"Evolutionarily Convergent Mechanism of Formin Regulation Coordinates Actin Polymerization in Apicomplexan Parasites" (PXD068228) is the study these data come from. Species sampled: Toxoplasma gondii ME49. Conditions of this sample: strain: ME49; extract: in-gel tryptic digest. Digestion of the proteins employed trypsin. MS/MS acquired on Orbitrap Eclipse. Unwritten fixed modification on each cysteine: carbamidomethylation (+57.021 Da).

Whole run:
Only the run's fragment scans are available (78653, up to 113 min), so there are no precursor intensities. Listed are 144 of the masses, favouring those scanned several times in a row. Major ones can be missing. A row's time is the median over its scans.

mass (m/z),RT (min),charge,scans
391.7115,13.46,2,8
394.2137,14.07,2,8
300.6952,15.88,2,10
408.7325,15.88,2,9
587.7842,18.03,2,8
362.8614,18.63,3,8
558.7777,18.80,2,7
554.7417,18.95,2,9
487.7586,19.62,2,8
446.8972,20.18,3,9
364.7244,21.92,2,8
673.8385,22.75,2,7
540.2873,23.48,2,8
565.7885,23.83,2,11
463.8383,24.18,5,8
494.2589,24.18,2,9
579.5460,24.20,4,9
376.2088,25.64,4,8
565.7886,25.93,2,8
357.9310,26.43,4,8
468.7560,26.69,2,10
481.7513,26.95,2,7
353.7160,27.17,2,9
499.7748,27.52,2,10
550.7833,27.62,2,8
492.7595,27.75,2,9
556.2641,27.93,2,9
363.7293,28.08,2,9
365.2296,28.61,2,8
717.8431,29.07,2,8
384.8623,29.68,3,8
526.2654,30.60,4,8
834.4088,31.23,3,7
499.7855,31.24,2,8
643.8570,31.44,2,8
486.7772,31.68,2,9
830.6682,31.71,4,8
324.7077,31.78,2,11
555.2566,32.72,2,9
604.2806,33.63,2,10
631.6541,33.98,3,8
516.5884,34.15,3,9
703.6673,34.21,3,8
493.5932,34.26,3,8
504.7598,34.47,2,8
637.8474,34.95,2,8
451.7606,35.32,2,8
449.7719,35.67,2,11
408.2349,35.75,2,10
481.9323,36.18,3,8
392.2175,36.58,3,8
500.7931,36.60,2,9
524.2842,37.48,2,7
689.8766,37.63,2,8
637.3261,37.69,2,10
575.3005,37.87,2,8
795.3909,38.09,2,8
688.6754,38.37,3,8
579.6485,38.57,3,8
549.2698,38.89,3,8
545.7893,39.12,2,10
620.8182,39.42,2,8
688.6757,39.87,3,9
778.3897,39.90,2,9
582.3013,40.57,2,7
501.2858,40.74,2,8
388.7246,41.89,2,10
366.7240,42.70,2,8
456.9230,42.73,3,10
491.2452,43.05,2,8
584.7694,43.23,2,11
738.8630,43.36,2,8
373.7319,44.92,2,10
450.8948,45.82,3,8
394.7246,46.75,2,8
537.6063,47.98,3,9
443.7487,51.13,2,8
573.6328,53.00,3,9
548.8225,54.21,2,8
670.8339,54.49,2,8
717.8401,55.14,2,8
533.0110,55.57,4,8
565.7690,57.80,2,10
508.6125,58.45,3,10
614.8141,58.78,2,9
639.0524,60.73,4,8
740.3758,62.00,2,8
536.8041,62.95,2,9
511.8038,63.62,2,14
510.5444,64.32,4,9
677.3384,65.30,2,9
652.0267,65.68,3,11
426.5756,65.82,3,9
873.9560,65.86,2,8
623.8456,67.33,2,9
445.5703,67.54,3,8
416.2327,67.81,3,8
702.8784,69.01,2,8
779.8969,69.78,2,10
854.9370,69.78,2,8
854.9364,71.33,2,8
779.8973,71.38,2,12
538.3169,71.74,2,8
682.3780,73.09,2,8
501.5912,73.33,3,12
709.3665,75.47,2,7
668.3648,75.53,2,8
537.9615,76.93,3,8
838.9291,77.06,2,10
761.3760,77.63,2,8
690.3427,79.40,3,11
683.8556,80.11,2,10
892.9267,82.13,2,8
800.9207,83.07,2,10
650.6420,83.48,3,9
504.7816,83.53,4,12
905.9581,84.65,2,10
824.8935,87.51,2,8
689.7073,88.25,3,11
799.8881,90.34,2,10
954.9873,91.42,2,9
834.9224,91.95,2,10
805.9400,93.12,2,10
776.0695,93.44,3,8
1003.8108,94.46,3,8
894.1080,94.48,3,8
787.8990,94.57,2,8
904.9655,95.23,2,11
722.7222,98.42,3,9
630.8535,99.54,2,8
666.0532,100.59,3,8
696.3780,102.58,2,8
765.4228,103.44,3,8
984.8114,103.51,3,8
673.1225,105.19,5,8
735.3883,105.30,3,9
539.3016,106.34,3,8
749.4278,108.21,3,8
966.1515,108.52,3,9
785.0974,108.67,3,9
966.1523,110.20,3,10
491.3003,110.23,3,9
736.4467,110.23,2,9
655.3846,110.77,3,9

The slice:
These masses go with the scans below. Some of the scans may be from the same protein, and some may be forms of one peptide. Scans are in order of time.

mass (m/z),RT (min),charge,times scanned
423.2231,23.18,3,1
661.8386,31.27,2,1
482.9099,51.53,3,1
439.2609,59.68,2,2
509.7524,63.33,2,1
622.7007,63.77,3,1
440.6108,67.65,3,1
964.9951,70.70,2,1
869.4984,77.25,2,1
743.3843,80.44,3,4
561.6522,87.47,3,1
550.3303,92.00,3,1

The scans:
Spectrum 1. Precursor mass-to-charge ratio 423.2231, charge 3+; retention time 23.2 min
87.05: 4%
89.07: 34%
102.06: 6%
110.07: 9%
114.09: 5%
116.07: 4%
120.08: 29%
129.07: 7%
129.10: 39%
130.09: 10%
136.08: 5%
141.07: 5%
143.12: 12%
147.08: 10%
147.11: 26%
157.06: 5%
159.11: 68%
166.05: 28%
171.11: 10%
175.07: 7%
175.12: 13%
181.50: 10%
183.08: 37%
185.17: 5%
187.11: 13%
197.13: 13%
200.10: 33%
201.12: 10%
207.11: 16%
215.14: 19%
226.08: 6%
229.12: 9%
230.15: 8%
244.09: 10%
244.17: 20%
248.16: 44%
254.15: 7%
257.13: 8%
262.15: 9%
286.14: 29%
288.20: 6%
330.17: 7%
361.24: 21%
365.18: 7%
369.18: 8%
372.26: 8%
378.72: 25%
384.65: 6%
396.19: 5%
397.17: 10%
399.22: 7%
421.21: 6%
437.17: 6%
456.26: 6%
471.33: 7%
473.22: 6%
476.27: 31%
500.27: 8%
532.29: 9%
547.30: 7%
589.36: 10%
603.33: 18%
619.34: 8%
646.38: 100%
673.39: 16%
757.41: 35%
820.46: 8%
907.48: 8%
Fragment matches: [(147.11, "y1"), (244.17, "y2"), (372.26, "y3"), (471.33, "y4"), (673.39, "y6"), (820.46, "y7"), (907.48, "y8"), (187.11, "b2"), (129.10, "y1-H2O"), (130.09, "y1-NH3"), (159.11, "a2"), (437.17, "SFSD internal"), (120.08, "imm F")]
Peptide call: SVSSSFSDVKPK (99%)
From: Uncharacterized protein (TGME49_269290, S8GIN8)
Probably mixed in: AQGIDLTK (2+, m/z 423.24): b2 200.10, y2 248.16, y3 361.24, y4 476.27, y5 589.36, y6 646.38

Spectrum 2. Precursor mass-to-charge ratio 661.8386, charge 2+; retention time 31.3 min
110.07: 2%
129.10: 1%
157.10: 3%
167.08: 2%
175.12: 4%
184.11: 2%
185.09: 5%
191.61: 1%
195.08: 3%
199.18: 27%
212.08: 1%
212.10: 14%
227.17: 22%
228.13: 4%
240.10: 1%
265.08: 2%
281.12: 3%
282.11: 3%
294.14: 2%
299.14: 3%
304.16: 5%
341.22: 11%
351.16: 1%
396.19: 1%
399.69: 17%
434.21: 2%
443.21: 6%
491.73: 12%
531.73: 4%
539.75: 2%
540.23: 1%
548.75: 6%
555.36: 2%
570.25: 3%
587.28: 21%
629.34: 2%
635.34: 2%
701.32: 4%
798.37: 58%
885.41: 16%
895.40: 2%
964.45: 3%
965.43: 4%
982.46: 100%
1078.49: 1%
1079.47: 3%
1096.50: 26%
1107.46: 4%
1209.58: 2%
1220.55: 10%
Fragment matches: [(175.12, "y1"), (304.16, "y2"), (587.28, "y5"), (701.32, "y6"), (351.16, "y6++"), (798.37, "y7"), (399.69, "y7++"), (885.41, "y8"), (443.21, "y8++"), (982.46, "y9"), (491.73, "y9++"), (1096.50, "y10"), (548.75, "y10++"), (1209.58, "y11"), (227.17, "b2"), (341.22, "b3"), (570.25, "y5-NH3"), (434.21, "y8-H2O++"), (964.45, "y9-H2O"), (965.43, "y9-NH3"), (1078.49, "y10-H2O"), (1079.47, "y10-NH3"), (539.75, "y10-H2O++"), (540.23, "y10-NH3++"), (199.18, "a2"), (157.10, "PS-CO internal"), (167.08, "PS-H2O internal"), (184.11, "NP-CO internal"), (185.09, "PS internal"), (212.10, "NP internal"), (228.13, "LN internal"), (281.12, "NPS-H2O internal"), (299.14, "NPS internal"), (396.19, "NPSP internal")]
Peptide call: LLNPSPNPGEER (99%)
From: Uncharacterized protein (TGME49_269290, S8GIN8)

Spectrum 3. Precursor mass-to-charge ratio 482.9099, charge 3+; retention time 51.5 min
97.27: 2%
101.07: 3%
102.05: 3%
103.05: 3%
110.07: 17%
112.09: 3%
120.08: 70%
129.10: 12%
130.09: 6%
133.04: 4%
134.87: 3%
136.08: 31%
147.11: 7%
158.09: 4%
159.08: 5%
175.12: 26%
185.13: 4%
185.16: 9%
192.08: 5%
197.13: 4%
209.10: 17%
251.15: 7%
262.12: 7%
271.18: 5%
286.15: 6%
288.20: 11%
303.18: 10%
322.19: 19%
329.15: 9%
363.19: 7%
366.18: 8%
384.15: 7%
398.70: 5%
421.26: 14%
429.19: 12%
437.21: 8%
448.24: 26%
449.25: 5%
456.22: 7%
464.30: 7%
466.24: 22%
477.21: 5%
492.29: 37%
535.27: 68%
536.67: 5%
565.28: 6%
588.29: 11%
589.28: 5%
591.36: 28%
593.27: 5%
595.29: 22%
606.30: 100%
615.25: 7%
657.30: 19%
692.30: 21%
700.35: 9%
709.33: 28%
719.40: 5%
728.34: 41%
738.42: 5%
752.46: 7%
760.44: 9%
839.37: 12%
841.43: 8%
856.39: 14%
Fragment matches: [(175.12, "y1"), (288.20, "y2"), (448.24, "y3"), (535.27, "y4"), (606.30, "y5"), (429.19, "b3"), (657.30, "b5"), (329.15, "b5++"), (728.34, "b6"), (841.43, "b7"), (158.09, "y1-NH3"), (271.18, "y2-NH3"), (588.29, "y5-H2O"), (589.28, "y5-NH3"), (700.35, "a6"), (159.08, "AS internal"), (185.13, "AL internal"), (251.15, "HL internal"), (366.18, "HLD internal"), (437.21, "HLDA internal"), (101.07, "imm Q"), (110.07, "imm H"), (112.09, "imm R-NH3"), (133.04, "imm C(cam)"), (136.08, "imm Y")]
Peptide call: YQHLDALASCIR (99%)
From: Uncharacterized protein (TGME49_269290, S8GIN8)

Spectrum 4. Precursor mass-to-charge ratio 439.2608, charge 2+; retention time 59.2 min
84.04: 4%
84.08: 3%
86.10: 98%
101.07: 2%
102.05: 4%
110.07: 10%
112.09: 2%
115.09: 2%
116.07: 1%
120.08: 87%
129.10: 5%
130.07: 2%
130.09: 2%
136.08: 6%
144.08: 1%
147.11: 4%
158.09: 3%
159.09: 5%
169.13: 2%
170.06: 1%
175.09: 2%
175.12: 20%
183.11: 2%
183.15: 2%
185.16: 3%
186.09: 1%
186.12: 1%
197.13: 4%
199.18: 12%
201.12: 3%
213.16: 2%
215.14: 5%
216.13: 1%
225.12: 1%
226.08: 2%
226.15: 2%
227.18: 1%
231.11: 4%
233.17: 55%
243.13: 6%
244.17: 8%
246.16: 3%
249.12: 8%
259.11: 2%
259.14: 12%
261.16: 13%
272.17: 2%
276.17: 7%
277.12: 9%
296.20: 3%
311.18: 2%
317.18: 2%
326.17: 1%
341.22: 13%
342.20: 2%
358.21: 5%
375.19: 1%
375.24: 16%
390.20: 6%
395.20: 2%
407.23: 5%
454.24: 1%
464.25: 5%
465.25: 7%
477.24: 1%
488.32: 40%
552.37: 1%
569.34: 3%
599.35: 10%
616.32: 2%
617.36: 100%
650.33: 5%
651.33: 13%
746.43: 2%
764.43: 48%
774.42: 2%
Fragment matches: [(175.12, "y1"), (276.17, "y2"), (375.24, "y3"), (488.32, "y4"), (617.36, "y5"), (764.43, "y6"), (261.16, "b2"), (390.20, "b3"), (158.09, "y1-NH3"), (259.14, "y2-NH3"), (358.21, "y3-NH3"), (599.35, "y5-H2O"), (746.43, "y6-H2O"), (233.17, "a2"), (183.11, "VT-H2O internal"), (185.16, "IV-CO internal"), (201.12, "VT internal"), (213.16, "IV internal"), (215.14, "EI-CO internal"), (225.12, "EI-H2O internal"), (243.13, "EI internal"), (249.12, "FE-CO internal"), (277.12, "FE internal"), (342.20, "EIV internal"), (84.04, "imm E-H2O"), (86.10, "imm L/I"), (102.05, "imm E"), (112.09, "imm R-NH3"), (120.08, "imm F")]
Peptide call: LFEIVTR (99%)
From: Uncharacterized protein (TGME49_269290, S8GIN8)

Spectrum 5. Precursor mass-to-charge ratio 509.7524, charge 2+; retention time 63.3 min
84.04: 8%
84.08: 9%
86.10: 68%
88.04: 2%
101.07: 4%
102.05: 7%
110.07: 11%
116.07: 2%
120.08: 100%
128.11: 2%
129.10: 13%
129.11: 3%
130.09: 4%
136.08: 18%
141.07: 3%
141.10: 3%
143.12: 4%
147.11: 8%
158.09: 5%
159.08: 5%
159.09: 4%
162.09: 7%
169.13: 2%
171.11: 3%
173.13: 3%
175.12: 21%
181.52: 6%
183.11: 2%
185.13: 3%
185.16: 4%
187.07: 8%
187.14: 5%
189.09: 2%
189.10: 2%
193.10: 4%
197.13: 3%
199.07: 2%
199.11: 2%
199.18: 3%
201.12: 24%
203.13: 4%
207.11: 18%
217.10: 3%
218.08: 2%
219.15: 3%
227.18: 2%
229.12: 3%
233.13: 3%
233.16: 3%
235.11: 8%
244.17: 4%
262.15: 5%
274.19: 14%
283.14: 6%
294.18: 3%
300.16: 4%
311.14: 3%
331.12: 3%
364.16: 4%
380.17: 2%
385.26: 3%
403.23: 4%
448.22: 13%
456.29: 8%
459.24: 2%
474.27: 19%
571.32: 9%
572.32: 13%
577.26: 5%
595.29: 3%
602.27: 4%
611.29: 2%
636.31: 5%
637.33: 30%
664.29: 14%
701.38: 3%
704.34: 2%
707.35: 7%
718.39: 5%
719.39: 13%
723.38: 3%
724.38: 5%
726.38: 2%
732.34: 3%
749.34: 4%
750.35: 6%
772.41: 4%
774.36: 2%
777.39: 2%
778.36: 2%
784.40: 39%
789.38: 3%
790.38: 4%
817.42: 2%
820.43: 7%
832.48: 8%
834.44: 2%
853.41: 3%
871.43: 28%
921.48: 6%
Fragment matches: [(175.12, "y1"), (274.19, "y2"), (403.23, "y3"), (474.27, "y4"), (637.33, "y5"), (784.40, "y6"), (871.43, "y7"), (235.11, "b2"), (158.09, "y1-NH3"), (853.41, "y7-H2O"), (217.10, "b2-H2O"), (364.16, "b3-H2O"), (207.11, "a2"), (201.12, "EV-CO internal"), (229.12, "EV internal"), (283.14, "FY-CO internal"), (300.16, "AEV internal"), (311.14, "FY internal"), (84.04, "imm E-H2O"), (102.05, "imm E"), (120.08, "imm F"), (129.11, "imm R"), (136.08, "imm Y")]
Peptide call: FSFYAEVR (99%)
From: Uncharacterized protein (TGME49_269290, S8GIN8)

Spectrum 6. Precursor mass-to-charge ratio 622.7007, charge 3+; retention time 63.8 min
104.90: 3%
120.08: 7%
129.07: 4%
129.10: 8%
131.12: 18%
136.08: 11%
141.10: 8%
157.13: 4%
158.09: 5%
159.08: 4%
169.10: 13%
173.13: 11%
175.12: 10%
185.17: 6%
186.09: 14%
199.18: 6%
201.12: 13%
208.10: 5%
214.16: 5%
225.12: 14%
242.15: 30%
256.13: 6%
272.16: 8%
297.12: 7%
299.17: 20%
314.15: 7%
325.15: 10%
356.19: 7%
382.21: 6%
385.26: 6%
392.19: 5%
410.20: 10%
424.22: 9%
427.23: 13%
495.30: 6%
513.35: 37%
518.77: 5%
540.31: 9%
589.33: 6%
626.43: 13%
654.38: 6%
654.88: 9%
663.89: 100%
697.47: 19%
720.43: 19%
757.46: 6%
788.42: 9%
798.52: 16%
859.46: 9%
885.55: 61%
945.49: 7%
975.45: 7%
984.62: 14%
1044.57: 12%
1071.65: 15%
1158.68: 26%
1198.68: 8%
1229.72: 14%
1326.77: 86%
Fragment matches: [(513.35, "y4"), (626.43, "y5"), (697.47, "y6"), (798.52, "y7"), (885.55, "y8"), (984.62, "y9"), (1071.65, "y10"), (1158.68, "y11"), (1229.72, "y12"), (1326.77, "y13"), (663.89, "y13++"), (720.43, "y14++"), (242.15, "b2"), (356.19, "b3"), (427.23, "b4"), (540.31, "b5"), (129.10, "y1-H2O"), (654.88, "y13-H2O++"), (225.12, "b2-NH3"), (410.20, "b4-NH3"), (214.16, "a2"), (141.10, "PA-CO internal"), (158.09, "NA-CO internal"), (159.08, "AS internal"), (169.10, "PA internal"), (186.09, "NA internal"), (256.13, "PAS internal"), (299.17, "NAL internal"), (314.15, "QNA internal")]
Peptide call: LQNALPASSVSTALPIRK (99%)
From: Uncharacterized protein (TGME49_269290, S8GIN8)

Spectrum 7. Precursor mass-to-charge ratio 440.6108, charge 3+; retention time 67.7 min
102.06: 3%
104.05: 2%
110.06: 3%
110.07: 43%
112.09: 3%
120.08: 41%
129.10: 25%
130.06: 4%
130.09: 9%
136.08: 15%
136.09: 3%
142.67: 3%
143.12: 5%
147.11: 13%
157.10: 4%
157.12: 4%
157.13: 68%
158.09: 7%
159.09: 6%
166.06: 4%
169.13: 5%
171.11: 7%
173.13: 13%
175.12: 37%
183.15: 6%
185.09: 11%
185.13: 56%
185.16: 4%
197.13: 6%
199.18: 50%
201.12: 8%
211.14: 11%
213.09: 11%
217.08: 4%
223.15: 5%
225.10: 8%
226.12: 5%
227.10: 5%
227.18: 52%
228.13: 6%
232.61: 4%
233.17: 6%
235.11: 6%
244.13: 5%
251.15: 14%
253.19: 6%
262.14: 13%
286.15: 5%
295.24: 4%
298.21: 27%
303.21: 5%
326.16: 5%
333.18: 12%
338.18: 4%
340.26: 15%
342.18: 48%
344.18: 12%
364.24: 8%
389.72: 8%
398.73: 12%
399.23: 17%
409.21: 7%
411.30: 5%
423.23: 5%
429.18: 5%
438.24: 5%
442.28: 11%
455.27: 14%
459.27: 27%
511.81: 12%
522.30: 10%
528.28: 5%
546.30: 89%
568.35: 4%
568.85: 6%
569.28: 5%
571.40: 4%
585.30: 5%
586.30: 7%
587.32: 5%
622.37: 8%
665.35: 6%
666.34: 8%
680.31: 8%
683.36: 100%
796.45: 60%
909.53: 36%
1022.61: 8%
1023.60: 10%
Fragment matches: [(175.12, "y1"), (459.27, "y4"), (546.30, "y5"), (683.36, "y6"), (342.18, "y6++"), (796.45, "y7"), (398.73, "y7++"), (909.53, "y8"), (455.27, "y8++"), (1022.61, "y9"), (511.81, "y9++"), (568.35, "y10++"), (185.13, "b2"), (298.21, "b3"), (411.30, "b4"), (158.09, "y1-NH3"), (286.15, "y2-NH3"), (665.35, "y6-H2O"), (333.18, "y6-H2O++"), (389.72, "y7-H2O++"), (157.13, "a2"), (129.10, "GV-CO internal"), (157.10, "GV internal"), (199.18, "LL-CO internal"), (223.15, "LH-CO internal"), (225.10, "HS internal"), (226.12, "SGV-H2O internal"), (227.18, "LL internal"), (228.13, "VQ internal"), (244.13, "SGV internal"), (251.15, "LH internal"), (338.18, "LHS internal"), (340.26, "LLL internal"), (364.24, "LLH internal"), (110.07, "imm H"), (112.09, "imm R-NH3"), (568.85, "y10++ 13C")]
Peptide call: LALLLLHSGVQR (99%)
From: Uncharacterized protein (TGME49_269290, S8GIN8)

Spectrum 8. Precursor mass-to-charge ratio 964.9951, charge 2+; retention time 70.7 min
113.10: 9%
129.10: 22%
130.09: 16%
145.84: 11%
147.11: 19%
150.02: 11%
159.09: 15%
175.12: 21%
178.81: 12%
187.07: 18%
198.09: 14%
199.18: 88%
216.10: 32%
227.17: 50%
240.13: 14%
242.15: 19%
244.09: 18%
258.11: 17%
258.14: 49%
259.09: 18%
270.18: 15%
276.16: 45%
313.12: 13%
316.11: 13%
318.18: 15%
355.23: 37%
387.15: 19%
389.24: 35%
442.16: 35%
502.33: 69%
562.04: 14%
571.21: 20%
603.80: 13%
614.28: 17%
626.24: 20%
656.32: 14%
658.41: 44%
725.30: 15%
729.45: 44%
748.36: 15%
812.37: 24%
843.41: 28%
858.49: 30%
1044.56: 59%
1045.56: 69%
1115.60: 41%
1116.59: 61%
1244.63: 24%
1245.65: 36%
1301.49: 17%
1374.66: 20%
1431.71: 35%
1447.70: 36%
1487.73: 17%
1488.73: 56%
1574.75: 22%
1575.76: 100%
Fragment matches: [(147.11, "y1"), (276.16, "y2"), (389.24, "y3"), (502.33, "y4"), (658.41, "y6"), (729.45, "y7"), (858.49, "y8"), (1044.56, "y10"), (1115.60, "y11"), (1244.63, "y12"), (1487.73, "y15"), (1574.75, "y16"), (227.17, "b2"), (355.23, "b3"), (129.10, "y1-H2O"), (130.09, "y1-NH3"), (258.14, "y2-H2O"), (843.41, "y17-NH3++"), (199.18, "a2"), (187.07, "GE internal"), (198.09, "QS-H2O internal"), (216.10, "QS internal"), (242.15, "LQ internal"), (244.09, "GGE internal"), (258.11, "EAG internal"), (259.09, "EE internal"), (270.18, "GVL internal"), (316.11, "GEE internal"), (387.15, "GEEA internal"), (1045.56, "y10 13C")]
Peptide call: LLQSGGEEAGEEAGVLLEK (99%)
From: Uncharacterized protein (TGME49_269290, S8GIN8)

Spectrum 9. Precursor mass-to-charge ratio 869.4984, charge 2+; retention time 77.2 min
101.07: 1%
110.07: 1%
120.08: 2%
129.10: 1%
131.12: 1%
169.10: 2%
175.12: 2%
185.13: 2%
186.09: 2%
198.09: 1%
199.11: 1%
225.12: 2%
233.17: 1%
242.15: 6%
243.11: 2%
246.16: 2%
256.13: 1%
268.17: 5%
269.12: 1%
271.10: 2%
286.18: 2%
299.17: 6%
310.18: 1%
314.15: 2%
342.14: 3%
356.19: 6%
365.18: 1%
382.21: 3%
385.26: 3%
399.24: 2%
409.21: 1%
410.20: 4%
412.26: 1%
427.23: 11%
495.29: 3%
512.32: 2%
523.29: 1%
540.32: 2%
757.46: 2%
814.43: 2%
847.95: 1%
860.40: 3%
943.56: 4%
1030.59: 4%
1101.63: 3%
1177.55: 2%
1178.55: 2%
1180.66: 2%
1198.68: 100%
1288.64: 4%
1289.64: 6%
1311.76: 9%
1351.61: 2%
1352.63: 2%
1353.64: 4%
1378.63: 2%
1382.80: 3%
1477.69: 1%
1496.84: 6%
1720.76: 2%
Compared with scan 6, this peptide measures about 128.10 Da lighter. Shared peaks include scan 6's b2, b3, b4 and b5. Shifted by that mass: scan 6's y4 to 385.26 (y3 here), y8 to 757.46 (y7 here), y10 to 943.56 (y9 here), y11 to 1030.59 (y10 here), y12 to 1101.63 (y11 here).
Fragment matches: [(175.12, "y1"), (385.26, "y3"), (757.46, "y7"), (943.56, "y9"), (1030.59, "y10"), (1101.63, "y11"), (1198.68, "y12"), (1311.76, "y13"), (1382.80, "y14"), (1496.84, "y15"), (242.15, "b2"), (356.19, "b3"), (427.23, "b4"), (540.32, "b5"), (1180.66, "y12-H2O"), (225.12, "b2-NH3"), (410.20, "b4-NH3"), (523.29, "b5-NH3"), (399.24, "a4"), (512.32, "a5"), (169.10, "PA internal"), (185.13, "AL internal"), (186.09, "NA internal"), (243.11, "QN internal"), (256.13, "PAS internal"), (268.17, "TAL-H2O internal"), (286.18, "TAL internal"), (299.17, "NAL internal"), (314.15, "QNA internal"), (101.07, "imm Q")]
Peptide call: LQNALPASSVSTALPIR (99%)
From: Uncharacterized protein (TGME49_269290, S8GIN8)

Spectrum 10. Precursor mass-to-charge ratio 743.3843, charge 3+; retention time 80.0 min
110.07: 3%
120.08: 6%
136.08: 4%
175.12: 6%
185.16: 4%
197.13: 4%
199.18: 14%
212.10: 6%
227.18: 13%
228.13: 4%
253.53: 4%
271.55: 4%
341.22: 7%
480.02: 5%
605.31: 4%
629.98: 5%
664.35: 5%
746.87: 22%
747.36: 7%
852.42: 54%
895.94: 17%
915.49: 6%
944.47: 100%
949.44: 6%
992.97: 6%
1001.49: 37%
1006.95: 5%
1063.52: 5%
Compared with scan 2, the neutral mass is about 905.47 Da heavier. The peaks in common include scan 2's b2, b3 and y1. Shifted by that mass, divided by the ion's charge: scan 2's y7++ to 852.42 (y15++ here), y8++ to 895.94 (y16++ here), y9++ to 944.47 (y17++ here), y10++ to 1001.49 (y18++ here).
Fragment matches: [(175.12, "y1"), (605.31, "y10++"), (746.87, "y13++"), (852.42, "y15++"), (895.94, "y16++"), (944.47, "y17++"), (629.98, "y17+++"), (1001.49, "y18++"), (227.18, "b2"), (341.22, "b3"), (992.97, "y18-NH3++"), (199.18, "a2"), (212.10, "NP internal"), (228.13, "LN internal"), (120.08, "imm F")]
Peptide call: LLNPSPNPGEERDLLSSFSR (90%)
From: Uncharacterized protein (TGME49_269290, S8GIN8)

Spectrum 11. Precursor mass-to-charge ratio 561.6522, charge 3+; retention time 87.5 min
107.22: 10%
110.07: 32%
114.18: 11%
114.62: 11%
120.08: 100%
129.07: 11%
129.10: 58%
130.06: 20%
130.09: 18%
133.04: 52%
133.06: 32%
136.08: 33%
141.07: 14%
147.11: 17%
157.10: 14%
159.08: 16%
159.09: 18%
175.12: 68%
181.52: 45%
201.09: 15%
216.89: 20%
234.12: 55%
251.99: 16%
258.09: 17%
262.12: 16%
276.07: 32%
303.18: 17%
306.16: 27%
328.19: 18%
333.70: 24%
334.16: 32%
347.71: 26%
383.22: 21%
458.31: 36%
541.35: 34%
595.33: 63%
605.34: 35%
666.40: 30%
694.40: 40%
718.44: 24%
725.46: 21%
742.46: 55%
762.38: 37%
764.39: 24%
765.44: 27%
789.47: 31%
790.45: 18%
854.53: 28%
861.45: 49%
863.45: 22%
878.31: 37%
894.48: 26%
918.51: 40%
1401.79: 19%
Fragment matches: [(175.12, "y1"), (458.31, "y4"), (605.34, "y5"), (303.18, "y5++"), (718.44, "y6"), (789.47, "y7"), (918.51, "y8"), (157.10, "b2"), (595.33, "b6"), (694.40, "b7"), (347.71, "b7++"), (765.44, "b8"), (383.22, "b8++"), (894.48, "b9"), (541.35, "y5-CH4SO"), (129.10, "a2")]
Peptide call: GVRPGQVAEALM[Oxidation]GLLR (99%)
From: Uncharacterized protein (TGME49_269290, S8GIN8)

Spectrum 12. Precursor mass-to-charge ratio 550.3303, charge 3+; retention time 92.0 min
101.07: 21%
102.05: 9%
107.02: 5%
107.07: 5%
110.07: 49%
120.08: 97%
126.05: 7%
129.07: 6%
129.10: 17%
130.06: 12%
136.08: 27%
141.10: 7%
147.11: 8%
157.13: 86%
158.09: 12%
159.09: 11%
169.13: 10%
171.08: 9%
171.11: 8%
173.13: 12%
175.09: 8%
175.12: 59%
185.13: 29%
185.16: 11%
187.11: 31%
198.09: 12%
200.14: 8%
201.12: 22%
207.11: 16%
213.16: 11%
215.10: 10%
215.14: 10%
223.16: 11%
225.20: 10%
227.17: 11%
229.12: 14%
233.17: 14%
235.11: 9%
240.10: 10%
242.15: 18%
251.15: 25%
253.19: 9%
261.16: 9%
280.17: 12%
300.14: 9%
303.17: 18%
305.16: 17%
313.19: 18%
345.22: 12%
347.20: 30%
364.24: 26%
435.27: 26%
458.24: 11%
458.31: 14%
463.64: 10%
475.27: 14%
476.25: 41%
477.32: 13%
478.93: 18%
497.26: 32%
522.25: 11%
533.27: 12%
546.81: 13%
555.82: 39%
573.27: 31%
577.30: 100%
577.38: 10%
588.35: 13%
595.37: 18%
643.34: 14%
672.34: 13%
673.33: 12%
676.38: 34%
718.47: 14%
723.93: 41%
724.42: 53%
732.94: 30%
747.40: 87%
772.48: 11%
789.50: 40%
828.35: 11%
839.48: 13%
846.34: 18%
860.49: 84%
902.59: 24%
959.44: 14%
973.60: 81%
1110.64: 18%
Fragment matches: [(175.12, "y1"), (347.20, "y3"), (476.25, "y4"), (577.30, "y5"), (747.40, "y7"), (860.49, "y8"), (1110.64, "y10"), (555.82, "y10++"), (732.94, "y13++"), (185.13, "b2"), (313.19, "b3"), (789.50, "b7"), (902.59, "b8"), (158.09, "y1-NH3"), (458.24, "y4-H2O"), (546.81, "y10-H2O++"), (723.93, "y13-H2O++"), (724.42, "y13-NH3++"), (772.48, "b7-NH3"), (157.13, "a2"), (171.11, "AV internal"), (173.13, "VT-CO internal"), (201.12, "VT internal"), (223.16, "LH-CO internal"), (242.15, "LQ internal"), (251.15, "LH internal"), (364.24, "ILH internal"), (435.27, "HLLA internal"), (477.32, "ILHL internal"), (101.07, "imm Q"), (102.05, "imm E"), (110.07, "imm H")]
Peptide call: ALQILHLLAVTEATR (99%)
From: Uncharacterized protein (TGME49_269290, S8GIN8)

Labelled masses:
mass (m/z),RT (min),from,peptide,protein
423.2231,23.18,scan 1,SVSSSFSDVKPK,Uncharacterized protein (S8GIN8)
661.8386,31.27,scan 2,LLNPSPNPGEER,Uncharacterized protein (S8GIN8)
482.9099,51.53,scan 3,YQHLDALASCIR,Uncharacterized protein (S8GIN8)
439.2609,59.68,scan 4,LFEIVTR,Uncharacterized protein (S8GIN8)
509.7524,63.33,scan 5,FSFYAEVR,Uncharacterized protein (S8GIN8)
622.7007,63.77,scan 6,LQNALPASSVSTALPIRK,Uncharacterized protein (S8GIN8)
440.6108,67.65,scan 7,LALLLLHSGVQR,Uncharacterized protein (S8GIN8)
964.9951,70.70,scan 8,LLQSGGEEAGEEAGVLLEK,Uncharacterized protein (S8GIN8)
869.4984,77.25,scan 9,LQNALPASSVSTALPIR,Uncharacterized protein (S8GIN8)
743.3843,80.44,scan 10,LLNPSPNPGEERDLLSSFSR,Uncharacterized protein (S8GIN8)
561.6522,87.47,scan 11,GVRPGQVAEALM[Oxidation]GLLR,Uncharacterized protein (S8GIN8)
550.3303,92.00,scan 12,ALQILHLLAVTEATR,Uncharacterized protein (S8GIN8)

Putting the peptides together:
- Scans 1, 2, 3, 4, 5, 6, 7, 8, 9, 10, 11 and 12: 12 peptides of Uncharacterized protein (TGME49_269290, S8GIN8). These scans cover residues 2465-2483, 2501-2508, 2516-2533, 2681-2692, 2728-2739, 2785-2791, 2875-2890, 2940-2954, 2969-2980 and 3081-3100 of its 4668 residues.